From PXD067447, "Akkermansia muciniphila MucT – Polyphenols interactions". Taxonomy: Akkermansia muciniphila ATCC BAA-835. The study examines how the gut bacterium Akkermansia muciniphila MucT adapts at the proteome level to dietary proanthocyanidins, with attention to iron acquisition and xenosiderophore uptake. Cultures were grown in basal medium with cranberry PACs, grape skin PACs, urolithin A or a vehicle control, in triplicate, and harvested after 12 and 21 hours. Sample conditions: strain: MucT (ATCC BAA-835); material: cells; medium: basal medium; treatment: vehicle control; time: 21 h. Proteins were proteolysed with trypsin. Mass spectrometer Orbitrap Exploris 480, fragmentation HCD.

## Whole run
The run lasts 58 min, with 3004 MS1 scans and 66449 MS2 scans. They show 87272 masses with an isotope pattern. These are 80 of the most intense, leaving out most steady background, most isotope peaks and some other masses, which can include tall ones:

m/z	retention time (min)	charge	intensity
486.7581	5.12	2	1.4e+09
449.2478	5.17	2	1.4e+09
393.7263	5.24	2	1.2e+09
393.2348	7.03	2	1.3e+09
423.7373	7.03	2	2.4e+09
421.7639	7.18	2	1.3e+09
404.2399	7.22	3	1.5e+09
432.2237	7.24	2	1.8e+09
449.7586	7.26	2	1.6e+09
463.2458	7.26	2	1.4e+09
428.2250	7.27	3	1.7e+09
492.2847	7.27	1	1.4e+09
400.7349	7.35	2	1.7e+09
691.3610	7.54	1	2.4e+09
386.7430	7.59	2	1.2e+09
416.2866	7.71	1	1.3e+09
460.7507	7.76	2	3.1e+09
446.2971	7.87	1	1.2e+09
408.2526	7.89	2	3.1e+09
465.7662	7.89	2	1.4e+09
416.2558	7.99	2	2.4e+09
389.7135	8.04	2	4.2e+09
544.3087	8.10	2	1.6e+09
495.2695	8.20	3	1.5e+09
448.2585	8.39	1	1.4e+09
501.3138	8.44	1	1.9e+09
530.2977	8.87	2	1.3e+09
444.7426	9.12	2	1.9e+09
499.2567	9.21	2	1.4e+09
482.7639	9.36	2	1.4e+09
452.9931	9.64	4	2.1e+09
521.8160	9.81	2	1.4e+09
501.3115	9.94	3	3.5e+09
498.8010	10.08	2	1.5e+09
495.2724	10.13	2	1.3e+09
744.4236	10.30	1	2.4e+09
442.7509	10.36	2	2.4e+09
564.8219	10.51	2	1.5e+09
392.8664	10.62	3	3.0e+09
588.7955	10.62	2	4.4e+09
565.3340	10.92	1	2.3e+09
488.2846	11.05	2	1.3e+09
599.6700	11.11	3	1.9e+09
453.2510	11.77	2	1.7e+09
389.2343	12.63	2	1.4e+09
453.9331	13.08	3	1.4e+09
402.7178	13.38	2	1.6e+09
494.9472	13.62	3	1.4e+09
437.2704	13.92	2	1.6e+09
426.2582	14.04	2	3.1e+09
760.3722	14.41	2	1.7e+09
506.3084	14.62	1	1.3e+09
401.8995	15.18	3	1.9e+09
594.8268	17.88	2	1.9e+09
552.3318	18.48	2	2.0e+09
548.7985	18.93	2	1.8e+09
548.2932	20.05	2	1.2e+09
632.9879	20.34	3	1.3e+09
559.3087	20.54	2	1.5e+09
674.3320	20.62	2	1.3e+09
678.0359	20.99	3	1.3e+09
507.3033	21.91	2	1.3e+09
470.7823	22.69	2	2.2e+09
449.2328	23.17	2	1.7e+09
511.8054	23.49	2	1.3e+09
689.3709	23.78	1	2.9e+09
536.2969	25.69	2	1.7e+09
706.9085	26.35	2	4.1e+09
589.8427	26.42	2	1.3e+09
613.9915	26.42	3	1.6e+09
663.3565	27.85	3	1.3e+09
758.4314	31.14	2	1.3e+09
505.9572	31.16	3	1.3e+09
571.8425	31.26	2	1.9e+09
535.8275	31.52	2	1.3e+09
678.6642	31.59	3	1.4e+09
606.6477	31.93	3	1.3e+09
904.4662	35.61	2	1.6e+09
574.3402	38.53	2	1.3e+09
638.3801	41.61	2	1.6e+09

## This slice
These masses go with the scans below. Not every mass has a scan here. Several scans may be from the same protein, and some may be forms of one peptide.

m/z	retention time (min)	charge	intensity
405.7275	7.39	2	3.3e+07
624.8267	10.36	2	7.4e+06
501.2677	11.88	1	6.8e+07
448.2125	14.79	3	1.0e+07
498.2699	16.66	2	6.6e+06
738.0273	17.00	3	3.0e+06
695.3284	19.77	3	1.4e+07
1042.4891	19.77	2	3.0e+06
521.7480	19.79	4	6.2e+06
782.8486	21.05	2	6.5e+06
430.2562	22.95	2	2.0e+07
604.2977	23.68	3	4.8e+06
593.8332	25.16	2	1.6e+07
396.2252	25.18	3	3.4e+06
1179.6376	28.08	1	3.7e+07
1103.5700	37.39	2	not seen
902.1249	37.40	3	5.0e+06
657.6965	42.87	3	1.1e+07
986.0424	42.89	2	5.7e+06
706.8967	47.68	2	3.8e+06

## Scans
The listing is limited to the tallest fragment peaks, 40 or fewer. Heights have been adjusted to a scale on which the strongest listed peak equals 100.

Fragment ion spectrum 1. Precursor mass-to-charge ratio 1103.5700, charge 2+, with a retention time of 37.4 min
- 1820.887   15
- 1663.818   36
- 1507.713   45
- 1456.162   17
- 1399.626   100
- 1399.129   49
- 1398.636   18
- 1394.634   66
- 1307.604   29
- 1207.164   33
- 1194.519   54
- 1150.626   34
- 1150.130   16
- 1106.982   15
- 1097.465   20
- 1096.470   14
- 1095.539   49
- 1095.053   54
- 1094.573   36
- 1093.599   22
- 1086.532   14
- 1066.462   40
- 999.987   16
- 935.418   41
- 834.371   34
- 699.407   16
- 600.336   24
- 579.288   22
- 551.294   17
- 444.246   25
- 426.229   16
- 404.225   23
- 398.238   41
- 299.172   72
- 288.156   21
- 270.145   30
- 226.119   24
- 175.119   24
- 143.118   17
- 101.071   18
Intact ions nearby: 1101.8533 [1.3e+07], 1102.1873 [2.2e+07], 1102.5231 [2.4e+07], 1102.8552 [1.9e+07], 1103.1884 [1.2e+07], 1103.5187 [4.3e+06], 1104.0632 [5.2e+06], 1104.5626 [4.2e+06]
Ions assigned:
175.119 → y1 +R
404.225 → y4 +SAA
834.371 → y9
935.418 → y10 +T
1066.462 → y11 +M
1194.519 → y12 +Q
1307.604 → y13 +L
1394.634 → y14 +S
1507.713 → y15 +L
1663.818 → y17 +GV
288.156 → b3 +SSL
444.246 → b5 +VG
600.336 → b7 +VG
699.407 → b8 +V
270.145 → b3-H2O
1095.053 → precursor-NH3++
101.071 → immonium Q
Suggested sequence: SSLVGVGVLSLQMTGNGSDSAAR - 0.90

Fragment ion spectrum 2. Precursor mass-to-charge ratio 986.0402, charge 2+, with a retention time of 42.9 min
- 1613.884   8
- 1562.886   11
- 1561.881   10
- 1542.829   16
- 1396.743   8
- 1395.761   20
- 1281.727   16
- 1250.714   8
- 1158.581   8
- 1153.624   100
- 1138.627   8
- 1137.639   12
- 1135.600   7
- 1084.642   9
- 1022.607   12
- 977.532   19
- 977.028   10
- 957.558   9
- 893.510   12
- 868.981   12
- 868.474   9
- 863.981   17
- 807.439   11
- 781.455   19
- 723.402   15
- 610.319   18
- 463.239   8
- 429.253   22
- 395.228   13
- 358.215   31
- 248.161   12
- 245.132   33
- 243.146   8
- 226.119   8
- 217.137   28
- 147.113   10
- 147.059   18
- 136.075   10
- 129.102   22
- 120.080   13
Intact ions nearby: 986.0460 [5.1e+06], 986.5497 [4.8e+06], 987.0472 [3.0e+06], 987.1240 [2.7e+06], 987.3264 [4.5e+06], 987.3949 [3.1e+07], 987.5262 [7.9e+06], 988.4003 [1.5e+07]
Ions assigned:
147.113 → y1 +K
248.161 → y2 +T
395.228 → y3 +F
610.319 → y5 +SQ
723.402 → y6 +L
893.510 → y8 +GI
1153.624 → y10 +PY
1281.727 → y11 +K
1395.761 → y12 +N
1542.829 → y13 +F
807.439 → y14++ +A
863.981 → y15++ +L
245.132 → b2 +MI
358.215 → b3 +L
429.253 → b4 +A
1135.600 → b10
129.102 → y1-H2O
217.137 → a2
977.028 → precursor-H2O++
977.532 → precursor-NH3++
243.146 → int NK
120.080 → immonium F
136.075 → immonium Y
Suggested sequence: MILAFNKPYGILSQFTK - 0.99

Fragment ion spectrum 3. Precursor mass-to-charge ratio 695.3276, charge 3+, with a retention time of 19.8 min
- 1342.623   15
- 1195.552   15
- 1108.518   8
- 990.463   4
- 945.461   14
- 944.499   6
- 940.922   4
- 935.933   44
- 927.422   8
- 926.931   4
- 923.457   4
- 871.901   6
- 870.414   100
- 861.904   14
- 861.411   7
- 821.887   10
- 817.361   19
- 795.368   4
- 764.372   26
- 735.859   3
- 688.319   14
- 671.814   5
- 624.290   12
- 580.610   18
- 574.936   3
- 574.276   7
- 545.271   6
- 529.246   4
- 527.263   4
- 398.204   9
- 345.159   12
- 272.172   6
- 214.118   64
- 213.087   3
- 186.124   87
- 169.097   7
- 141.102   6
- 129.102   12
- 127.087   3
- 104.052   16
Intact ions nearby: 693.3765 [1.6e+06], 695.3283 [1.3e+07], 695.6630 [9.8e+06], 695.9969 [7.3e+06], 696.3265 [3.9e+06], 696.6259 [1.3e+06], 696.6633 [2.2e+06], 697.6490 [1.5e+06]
Ions assigned:
272.172 → y2 +PR
574.276 → y5 +GNM
688.319 → y6 +N
817.361 → y7 +E
945.461 → y8 +K
1108.518 → y9 +Y
1195.552 → y10 +S
1342.623 → y11 +F
671.814 → y11++
735.859 → y12++ +K
764.372 → y13++ +G
821.887 → y14++ +D
870.414 → y15++ +P
580.610 → y15+++
935.933 → y16++ +M
624.290 → y16+++
214.118 → b2 +NV
345.159 → b3 +M
861.411 → y15-H2O++
861.904 → y15-NH3++
926.931 → y16-H2O++
927.422 → y16-NH3++
186.124 → a2
213.087 → int PD
398.204 → int PDGK
545.271 → int PDGKF
104.052 → immonium M
Suggested sequence: NVMPDGKFSYKENGNMPR - 0.99

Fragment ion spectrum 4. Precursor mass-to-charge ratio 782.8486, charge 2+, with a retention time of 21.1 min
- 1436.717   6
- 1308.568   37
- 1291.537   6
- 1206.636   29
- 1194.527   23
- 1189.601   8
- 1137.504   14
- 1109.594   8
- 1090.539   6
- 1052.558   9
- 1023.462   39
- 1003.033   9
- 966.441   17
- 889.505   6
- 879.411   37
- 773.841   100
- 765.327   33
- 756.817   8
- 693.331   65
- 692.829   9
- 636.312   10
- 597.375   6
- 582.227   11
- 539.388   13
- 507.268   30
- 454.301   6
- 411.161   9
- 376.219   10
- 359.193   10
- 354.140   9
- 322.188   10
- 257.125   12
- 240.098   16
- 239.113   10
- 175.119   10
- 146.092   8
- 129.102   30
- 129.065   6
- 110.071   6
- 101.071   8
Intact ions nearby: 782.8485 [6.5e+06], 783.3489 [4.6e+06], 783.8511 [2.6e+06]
Ions assigned:
175.119 → y1 +R
322.188 → y2 +F
507.268 → y4 +GQ
636.312 → y5 +E
693.331 → y6 +G
879.411 → y7 +W
966.441 → y8 +S
1023.462 → y9 +G
1137.504 → y10 +N
1194.527 → y11 +G
1308.568 → y12 +N
257.125 → b2 +QQ
1291.537 → y12-NH3
239.113 → b2-H2O
240.098 → b2-NH3
354.140 → b3-NH3
411.161 → b4-NH3
582.227 → b6-NH3
101.071 → a1
773.841 → precursor-H2O++
Suggested sequence: QQNGNGSWGEGQFR - 0.99

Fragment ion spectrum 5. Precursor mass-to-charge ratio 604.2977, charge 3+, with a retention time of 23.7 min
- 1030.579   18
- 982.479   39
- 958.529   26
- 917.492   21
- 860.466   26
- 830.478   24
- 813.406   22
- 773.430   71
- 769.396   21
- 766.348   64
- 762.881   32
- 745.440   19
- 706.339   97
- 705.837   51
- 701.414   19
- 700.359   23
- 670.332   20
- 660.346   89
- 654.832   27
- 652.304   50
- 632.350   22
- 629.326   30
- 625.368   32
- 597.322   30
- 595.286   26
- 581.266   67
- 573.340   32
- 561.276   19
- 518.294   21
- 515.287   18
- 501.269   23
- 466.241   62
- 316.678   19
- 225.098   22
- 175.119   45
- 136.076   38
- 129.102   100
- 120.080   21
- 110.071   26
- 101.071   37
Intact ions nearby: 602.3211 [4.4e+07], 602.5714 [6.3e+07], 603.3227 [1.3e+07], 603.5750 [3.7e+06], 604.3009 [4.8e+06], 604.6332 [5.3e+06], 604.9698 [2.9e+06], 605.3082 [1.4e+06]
Ions assigned:
175.119 → y1 +R
466.241 → y4 +GSF
581.266 → y5 +D
652.304 → y6 +A
766.348 → y7 +N
561.276 → b5
660.346 → b6 +V
773.430 → b7 +L
860.466 → b8 +S
917.492 → b9 +G
632.350 → a6
745.440 → a7
101.071 → immonium Q
120.080 → immonium F
Suggested sequence: AFRDAVLSGQNADGSFR - 0.99
Another precursor seems to contribute: KAATEQASTICDYAQEKGEVIR, charge 4, m/z 603.55; its peaks: b5 501.269, b6 629.326, b7 700.359, y7 830.478, y8 958.529

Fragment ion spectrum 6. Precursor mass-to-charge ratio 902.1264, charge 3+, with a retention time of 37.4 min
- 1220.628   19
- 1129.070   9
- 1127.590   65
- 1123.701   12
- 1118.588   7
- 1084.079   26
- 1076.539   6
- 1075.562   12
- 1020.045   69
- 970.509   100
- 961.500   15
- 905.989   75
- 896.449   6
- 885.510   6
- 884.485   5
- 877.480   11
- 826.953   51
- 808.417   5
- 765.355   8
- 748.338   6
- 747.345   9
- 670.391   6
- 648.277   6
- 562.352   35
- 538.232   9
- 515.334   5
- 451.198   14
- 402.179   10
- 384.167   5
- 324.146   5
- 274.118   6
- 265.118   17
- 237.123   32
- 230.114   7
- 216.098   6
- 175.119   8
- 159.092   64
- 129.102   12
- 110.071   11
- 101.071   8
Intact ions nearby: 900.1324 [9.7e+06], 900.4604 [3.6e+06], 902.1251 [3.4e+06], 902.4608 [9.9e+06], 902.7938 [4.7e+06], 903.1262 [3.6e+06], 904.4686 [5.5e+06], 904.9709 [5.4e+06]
Ions assigned:
175.119 → y1 +R
515.334 → y5
1123.701 → y10
562.352 → y10++
670.391 → y12++ +TD
826.953 → y15++ +PSE
877.480 → y16++ +T
905.989 → y17++ +G
970.509 → y18++ +E
1020.045 → y19++ +V
1084.079 → y20++ +Q
1127.590 → y21++ +S
1220.628 → y22++ +W
265.118 → b2 +TY
451.198 → b3 +W
538.232 → b4 +S
765.355 → b6 +QV
961.500 → y18-H2O++
1075.562 → y20-NH3++
1118.588 → y21-H2O++
648.277 → b5-H2O
747.345 → b6-H2O
748.338 → b6-NH3
237.123 → a2
896.449 → precursor-NH3+++
216.098 → int SQ
274.118 → int WS
384.167 → int WSQ-H2O
402.179 → int WSQ
101.071 → immonium Q
159.092 → immonium W
Suggested sequence: TYWSQVEGTPSETDLRPLELGGLR - 0.99

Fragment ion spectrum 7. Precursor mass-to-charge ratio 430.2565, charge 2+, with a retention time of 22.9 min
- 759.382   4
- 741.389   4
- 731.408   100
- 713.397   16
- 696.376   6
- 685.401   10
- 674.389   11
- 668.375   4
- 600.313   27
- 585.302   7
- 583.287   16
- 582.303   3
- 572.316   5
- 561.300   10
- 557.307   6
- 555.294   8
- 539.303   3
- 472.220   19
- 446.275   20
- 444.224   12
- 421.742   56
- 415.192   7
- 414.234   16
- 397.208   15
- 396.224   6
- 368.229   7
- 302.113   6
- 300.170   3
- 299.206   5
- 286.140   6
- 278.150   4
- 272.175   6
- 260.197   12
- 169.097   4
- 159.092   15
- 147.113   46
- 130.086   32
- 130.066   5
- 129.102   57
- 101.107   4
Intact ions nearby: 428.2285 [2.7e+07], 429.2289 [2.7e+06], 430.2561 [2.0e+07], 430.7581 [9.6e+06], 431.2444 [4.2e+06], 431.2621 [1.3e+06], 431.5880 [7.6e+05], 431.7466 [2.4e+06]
Ions assigned:
147.113 → y1 +K
260.197 → y2 +I
446.275 → y3 +W
561.300 → y4 +D
674.389 → y5 +L
731.408 → y6 +G
299.206 → b3 +KGL
414.234 → b4 +D
600.313 → b5 +W
713.397 → b6 +I
129.102 → y1-H2O
130.086 → y1-NH3
169.097 → b2-NH3
396.224 → b4-H2O
397.208 → b4-NH3
582.303 → b5-H2O
583.287 → b5-NH3
696.376 → b6-NH3
101.107 → a1
572.316 → a5
685.401 → a6
421.742 → precursor-NH3++
272.175 → int WI-CO
286.140 → int GLD
300.170 → int WI
302.113 → int DW
472.220 → int GLDW
159.092 → immonium W
Suggested sequence: KGLDWIK - 0.99

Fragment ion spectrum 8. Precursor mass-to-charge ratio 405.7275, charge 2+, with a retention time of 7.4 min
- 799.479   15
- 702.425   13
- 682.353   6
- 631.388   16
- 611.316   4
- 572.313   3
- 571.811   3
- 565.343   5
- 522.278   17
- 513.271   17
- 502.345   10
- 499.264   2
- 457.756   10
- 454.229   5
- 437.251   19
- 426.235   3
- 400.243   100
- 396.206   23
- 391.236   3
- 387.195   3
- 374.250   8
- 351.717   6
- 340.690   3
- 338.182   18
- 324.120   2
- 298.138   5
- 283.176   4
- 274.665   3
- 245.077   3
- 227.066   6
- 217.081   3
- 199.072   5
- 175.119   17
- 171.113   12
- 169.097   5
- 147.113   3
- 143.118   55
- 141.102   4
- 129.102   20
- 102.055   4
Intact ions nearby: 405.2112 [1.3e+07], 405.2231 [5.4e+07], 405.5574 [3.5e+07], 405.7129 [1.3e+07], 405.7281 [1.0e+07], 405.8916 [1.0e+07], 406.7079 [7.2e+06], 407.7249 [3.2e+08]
Ions assigned:
175.119 → y1 +R
437.251 → y3 +YV
611.316 → y5 +SS
682.353 → y6 +A
Suggested sequence: KASSYVR - 0.65
Another precursor seems to contribute: AVEDPAEKAKR, charge 3, m/z 405.22; its peaks: b2 171.113, y3 374.250, y4 502.345, y5 631.388, y6 702.425, y7 799.479

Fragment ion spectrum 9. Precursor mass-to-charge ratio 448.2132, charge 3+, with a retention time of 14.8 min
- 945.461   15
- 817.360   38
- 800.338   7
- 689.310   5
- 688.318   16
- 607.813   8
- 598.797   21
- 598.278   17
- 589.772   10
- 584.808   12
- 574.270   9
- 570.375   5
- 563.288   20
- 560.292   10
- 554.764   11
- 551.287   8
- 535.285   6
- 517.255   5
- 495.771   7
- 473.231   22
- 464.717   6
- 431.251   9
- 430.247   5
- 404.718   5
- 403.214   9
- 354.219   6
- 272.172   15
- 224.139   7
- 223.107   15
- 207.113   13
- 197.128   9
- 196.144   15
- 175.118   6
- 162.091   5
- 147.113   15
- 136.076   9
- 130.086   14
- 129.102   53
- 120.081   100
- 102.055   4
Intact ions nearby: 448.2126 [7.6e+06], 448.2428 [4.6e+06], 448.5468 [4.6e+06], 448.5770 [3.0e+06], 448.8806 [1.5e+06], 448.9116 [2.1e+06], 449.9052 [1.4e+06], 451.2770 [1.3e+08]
Compared with scan 3, this peptide measures about 741.34 Da lighter. The peaks in common include that scan's y2, y5, y6, y7 and y8.
Ions assigned:
175.118 → y1 +R
272.172 → y2 +P
403.214 → y3 +M
517.255 → y4 +N
574.270 → y5 +G
688.318 → y6 +N
817.360 → y7 +E
945.461 → y8 +K
473.231 → y8++
554.764 → y9++ +Y
598.278 → y10++ +S
800.338 → y7-NH3
464.717 → y8-NH3++
589.772 → y10-NH3++
207.113 → a2
102.055 → immonium E
120.081 → immonium F
136.076 → immonium Y
Suggested sequence: FSYKENGNMPR - 0.99

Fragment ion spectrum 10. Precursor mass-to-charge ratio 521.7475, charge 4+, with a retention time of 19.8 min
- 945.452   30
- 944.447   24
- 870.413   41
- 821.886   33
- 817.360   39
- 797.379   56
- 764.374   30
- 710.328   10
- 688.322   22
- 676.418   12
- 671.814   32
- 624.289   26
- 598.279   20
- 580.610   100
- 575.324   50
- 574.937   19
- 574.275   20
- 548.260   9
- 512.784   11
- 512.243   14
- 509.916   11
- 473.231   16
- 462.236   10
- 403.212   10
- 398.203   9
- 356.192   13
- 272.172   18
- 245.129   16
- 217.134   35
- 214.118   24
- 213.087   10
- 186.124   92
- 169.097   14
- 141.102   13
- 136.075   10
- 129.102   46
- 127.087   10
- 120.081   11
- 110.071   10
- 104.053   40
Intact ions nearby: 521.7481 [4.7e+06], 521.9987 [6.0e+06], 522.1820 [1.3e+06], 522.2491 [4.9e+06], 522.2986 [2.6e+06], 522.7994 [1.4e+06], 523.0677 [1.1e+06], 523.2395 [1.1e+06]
Same neutral mass as scan 3, at another charge and at about the same time. Shared peaks include that scan's y7, y8, y11++, y13++, y14++, y15++, y15+++ and y16+++.
Ions assigned:
272.172 → y2 +PR
403.212 → y3 +M
574.275 → y5 +GN
688.322 → y6 +N
817.360 → y7 +E
945.452 → y8 +K
473.231 → y8++
598.279 → y10++ +SY
671.814 → y11++ +F
764.374 → y13++ +GK
509.916 → y13+++
821.886 → y14++ +D
548.260 → y14+++
870.413 → y15++ +P
580.610 → y15+++
624.289 → y16+++ +M
214.118 → b2 +NV
186.124 → a2
213.087 → int PD
398.203 → int PDGK
104.053 → immonium M
120.081 → immonium F
136.075 → immonium Y
Suggested sequence: NVMPDGKFSYKENGNMPR - 0.99

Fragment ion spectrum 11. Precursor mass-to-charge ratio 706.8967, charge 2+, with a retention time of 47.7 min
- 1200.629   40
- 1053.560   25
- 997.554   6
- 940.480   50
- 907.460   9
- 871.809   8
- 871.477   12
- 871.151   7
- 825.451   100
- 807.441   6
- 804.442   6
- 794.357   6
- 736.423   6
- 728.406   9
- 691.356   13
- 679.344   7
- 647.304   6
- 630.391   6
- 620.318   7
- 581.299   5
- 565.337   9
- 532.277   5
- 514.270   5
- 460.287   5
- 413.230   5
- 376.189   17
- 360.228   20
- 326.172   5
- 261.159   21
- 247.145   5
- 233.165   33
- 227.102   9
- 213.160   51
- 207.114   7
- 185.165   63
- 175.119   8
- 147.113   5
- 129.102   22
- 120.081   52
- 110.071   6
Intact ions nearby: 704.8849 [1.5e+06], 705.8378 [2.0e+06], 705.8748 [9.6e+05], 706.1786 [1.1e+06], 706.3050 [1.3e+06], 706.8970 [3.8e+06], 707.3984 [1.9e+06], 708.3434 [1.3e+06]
Ions assigned:
147.113 → y1 +K
565.337 → y5
728.406 → y6 +Y
825.451 → y7 +P
413.230 → y7++
940.480 → y8 +D
1053.560 → y9 +L
1200.629 → y10 +F
213.160 → b2 +LV
360.228 → b3 +F
129.102 → y1-H2O
807.441 → y7-H2O
185.165 → a2
233.165 → int FL-CO
247.145 → int VF
261.159 → int FL
326.172 → int LDP
376.189 → int FLD
532.277 → int PYGTL
679.344 → int PYGTLF
120.081 → immonium F
Suggested sequence: LVFLDPYGTLFK - 0.99

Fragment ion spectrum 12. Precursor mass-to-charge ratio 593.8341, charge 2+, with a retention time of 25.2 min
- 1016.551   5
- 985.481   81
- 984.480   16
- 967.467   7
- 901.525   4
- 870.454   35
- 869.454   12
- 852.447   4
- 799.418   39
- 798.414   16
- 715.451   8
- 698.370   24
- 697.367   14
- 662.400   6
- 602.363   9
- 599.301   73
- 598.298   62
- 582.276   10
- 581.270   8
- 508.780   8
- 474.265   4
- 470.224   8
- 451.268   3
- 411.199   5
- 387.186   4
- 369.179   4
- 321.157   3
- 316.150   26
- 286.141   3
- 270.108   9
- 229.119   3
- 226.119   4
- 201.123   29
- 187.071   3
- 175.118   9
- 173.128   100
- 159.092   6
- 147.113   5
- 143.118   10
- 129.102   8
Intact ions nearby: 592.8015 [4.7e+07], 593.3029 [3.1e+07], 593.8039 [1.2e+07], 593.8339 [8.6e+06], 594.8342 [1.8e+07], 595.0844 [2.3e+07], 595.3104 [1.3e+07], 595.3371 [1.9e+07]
Ions assigned:
147.113 → y1 +K
474.265 → y4 +NNV
602.363 → y5 +K
715.451 → y6 +I
901.525 → y7 +W
451.268 → y7++
1016.551 → y8 +D
508.780 → y8++
286.141 → b3 +GLD
129.102 → y1-H2O
143.118 → a2
159.092 → immonium W
Suggested sequence: GLDWIKNNVK - 0.90
Another precursor seems to contribute: SLDATVPYYR, charge 2, m/z 592.80; its peaks: y1 175.118, b2 201.123, b3 316.150, b4 387.186, y4 598.298, y5 697.367, y6 798.414, y7 869.454, y8 984.480

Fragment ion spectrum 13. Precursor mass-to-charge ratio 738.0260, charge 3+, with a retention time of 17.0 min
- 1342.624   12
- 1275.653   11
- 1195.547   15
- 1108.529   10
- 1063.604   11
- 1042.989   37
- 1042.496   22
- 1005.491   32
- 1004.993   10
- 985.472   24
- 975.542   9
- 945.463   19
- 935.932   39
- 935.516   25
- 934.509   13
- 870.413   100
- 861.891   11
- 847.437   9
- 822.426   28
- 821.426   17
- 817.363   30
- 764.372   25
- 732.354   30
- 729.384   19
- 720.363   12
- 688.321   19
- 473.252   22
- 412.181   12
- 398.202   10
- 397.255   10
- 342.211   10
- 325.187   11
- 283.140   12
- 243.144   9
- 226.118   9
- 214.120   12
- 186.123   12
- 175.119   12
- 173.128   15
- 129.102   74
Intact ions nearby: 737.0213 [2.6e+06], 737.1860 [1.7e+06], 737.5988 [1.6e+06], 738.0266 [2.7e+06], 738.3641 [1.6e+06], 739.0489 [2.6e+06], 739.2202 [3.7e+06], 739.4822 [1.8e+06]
Relative to scan 3, the neutral mass is about 128.10 Da heavier. Shared peaks include that scan's y7, y8, y9, y10, y11, y13++, y15++ and y16++. Shifted by that mass: that scan's b2 to 342.211 (b3 here), b3 to 473.252 (b4 here).
Ions assigned:
175.119 → y1 +R
688.321 → y6
817.363 → y7 +E
945.463 → y8 +K
1108.529 → y9 +Y
1195.547 → y10 +S
1342.624 → y11 +F
764.372 → y13++ +GK
870.413 → y15++ +PD
935.932 → y16++ +M
985.472 → y17++ +V
1042.496 → y18++ +N
243.144 → b2 +KN
342.211 → b3 +V
473.252 → b4 +M
861.891 → y15-NH3++
226.118 → b2-NH3
325.187 → b3-NH3
732.354 → precursor-NH3+++
186.123 → int GK
214.120 → int NV
398.202 → int PDGK
1042.989 → y18++ isotope
Suggested sequence: KNVMPDGKFSYKENGNMPR - 0.99

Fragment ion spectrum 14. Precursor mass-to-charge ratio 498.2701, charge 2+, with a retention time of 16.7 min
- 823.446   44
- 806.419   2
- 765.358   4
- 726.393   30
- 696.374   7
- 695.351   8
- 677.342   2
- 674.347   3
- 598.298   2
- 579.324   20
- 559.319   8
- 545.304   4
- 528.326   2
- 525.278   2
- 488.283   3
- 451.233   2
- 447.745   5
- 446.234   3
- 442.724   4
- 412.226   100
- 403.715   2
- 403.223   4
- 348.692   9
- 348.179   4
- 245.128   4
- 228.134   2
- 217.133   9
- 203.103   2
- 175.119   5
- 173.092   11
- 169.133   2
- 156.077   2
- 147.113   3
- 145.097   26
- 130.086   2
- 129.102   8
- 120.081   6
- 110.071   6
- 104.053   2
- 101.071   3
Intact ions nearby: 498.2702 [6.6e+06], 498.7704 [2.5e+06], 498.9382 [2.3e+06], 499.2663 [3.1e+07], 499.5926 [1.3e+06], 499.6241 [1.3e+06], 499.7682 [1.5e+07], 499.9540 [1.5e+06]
Ions assigned:
147.113 → y1 +K
579.324 → y4 +FRE
726.393 → y5 +F
823.446 → y6 +P
412.226 → y6++
447.745 → y7++ +A
173.092 → b2 +TA
129.102 → y1-H2O
130.086 → y1-NH3
806.419 → y6-NH3
403.223 → y6-H2O++
403.715 → y6-NH3++
145.097 → a2
217.133 → int PF-CO
245.128 → int PF
677.342 → int PFFRE
120.081 → immonium F
Suggested sequence: TAPFFREK - 0.99

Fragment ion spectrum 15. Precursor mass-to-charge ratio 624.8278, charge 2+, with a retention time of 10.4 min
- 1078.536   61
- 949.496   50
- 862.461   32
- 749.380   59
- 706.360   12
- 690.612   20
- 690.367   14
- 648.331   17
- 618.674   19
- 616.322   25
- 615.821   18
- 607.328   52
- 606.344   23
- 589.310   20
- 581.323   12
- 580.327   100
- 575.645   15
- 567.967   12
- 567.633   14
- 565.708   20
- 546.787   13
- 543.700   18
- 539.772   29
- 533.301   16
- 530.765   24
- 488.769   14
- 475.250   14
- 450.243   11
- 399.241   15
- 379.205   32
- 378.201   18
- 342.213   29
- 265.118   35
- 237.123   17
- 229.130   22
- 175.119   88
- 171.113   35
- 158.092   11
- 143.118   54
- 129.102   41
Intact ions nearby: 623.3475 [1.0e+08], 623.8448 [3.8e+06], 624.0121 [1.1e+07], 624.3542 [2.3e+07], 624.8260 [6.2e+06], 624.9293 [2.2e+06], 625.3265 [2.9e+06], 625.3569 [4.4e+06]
Ions assigned:
175.119 → y1 +R
533.301 → y4 +EKT
648.331 → y5 +D
749.380 → y6 +T
862.461 → y7 +L
949.496 → y8 +S
475.250 → y8++
1078.536 → y9 +E
539.772 → y9++
589.310 → y10++ +V
171.113 → b2 +AV
158.092 → y1-NH3
530.765 → y9-H2O++
143.118 → a2
615.821 → precursor-H2O++
616.322 → precursor-H2O++ isotope
Suggested sequence: AVESLTDEKTR - 0.99

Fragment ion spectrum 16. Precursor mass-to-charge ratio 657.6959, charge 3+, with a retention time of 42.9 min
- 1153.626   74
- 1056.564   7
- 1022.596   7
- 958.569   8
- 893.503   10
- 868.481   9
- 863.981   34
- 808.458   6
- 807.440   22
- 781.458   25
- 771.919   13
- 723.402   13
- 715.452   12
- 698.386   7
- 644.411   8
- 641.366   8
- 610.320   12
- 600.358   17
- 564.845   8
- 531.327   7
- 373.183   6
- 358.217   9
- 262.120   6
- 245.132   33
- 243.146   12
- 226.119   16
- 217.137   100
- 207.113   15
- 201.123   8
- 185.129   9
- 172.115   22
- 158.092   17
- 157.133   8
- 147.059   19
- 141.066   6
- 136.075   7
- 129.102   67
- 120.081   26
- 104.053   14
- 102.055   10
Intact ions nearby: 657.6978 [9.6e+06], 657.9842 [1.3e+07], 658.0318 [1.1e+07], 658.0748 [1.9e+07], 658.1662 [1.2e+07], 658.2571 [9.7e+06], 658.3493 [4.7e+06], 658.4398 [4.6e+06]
The same neutral mass as scan 2, at another charge and at about the same time. The peaks in common include scan 2's b2, b3, y5, y6, y8, y10, y14++ and y15++.
Ions assigned:
610.320 → y5
723.402 → y6 +L
893.503 → y8 +GI
1056.564 → y9 +Y
1153.626 → y10 +P
641.366 → y11++ +K
698.386 → y12++ +N
771.919 → y13++ +F
807.440 → y14++ +A
863.981 → y15++ +L
245.132 → b2 +MI
358.217 → b3 +L
129.102 → y1-H2O
217.137 → a2
157.133 → int LA-CO
185.129 → int LA
201.123 → int LS
243.146 → int NK
262.120 → int FN
104.053 → immonium M
120.081 → immonium F
136.075 → immonium Y
Suggested sequence: MILAFNKPYGILSQFTK - 0.99

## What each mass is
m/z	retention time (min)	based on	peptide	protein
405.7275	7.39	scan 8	KASSYVR (uncertain)	Terpene cyclase/mutase family protein (B2UR64), if the peptide is right
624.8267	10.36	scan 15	AVESLTDEKTR	Glycosyl transferase group 1 (B2UPJ7)
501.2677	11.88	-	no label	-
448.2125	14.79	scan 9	FSYKENGNMPR	Terpene cyclase/mutase family protein (B2UR64)
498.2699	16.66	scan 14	TAPFFREK	Glycosyl transferase group 1 (B2UPJ7)
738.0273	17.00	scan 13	KNVMPDGKFSYKENGNMPR	Terpene cyclase/mutase family protein (B2UR64)
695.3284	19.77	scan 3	NVMPDGKFSYKENGNMPR	Terpene cyclase/mutase family protein (B2UR64)
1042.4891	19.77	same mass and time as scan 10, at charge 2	NVMPDGKFSYKENGNMPR	Terpene cyclase/mutase family protein (B2UR64)
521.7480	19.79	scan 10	NVMPDGKFSYKENGNMPR	Terpene cyclase/mutase family protein (B2UR64)
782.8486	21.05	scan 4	QQNGNGSWGEGQFR	Terpene cyclase/mutase family protein (B2UR64)
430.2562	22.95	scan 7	KGLDWIK	Terpene cyclase/mutase family protein (B2UR64)
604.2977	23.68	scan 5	AFRDAVLSGQNADGSFR	Terpene cyclase/mutase family protein (B2UR64)
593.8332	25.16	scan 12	GLDWIKNNVK	Terpene cyclase/mutase family protein (B2UR64)
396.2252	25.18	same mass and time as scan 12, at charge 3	GLDWIKNNVK	Terpene cyclase/mutase family protein (B2UR64)
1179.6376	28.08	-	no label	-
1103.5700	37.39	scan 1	SSLVGVGVLSLQMTGNGSDSAAR	Terpene cyclase/mutase family protein (B2UR64)
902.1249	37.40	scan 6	TYWSQVEGTPSETDLRPLELGGLR	Pseudouridine synthase (B2ULL1)
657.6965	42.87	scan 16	MILAFNKPYGILSQFTK	Pseudouridine synthase (B2ULL1)
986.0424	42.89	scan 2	MILAFNKPYGILSQFTK	Pseudouridine synthase (B2ULL1)
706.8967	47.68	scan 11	LVFLDPYGTLFK	Glycosyl transferase group 1 (B2UPJ7)

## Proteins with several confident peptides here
- Scans 1, 3, 4, 5, 7, 9, 10, 12 and 13: 8 peptides of Terpene cyclase/mutase family protein (Amuc_1123, B2UR64). These scans cover residues 179-192, 347-399 and 440-456 of its 500 residues. Scan 8 may belong here too.
- Scans 2, 6 and 16: 2 peptides of Pseudouridine synthase (Amuc_1578, B2ULL1). These scans cover residues 1-17 and 70-93 of its 188 residues.
- Scans 11, 14 and 15: 3 peptides of Glycosyl transferase group 1 (Amuc_0637, B2UPJ7). These scans cover residues 144-155, 183-190 and 324-334 of its 386 residues.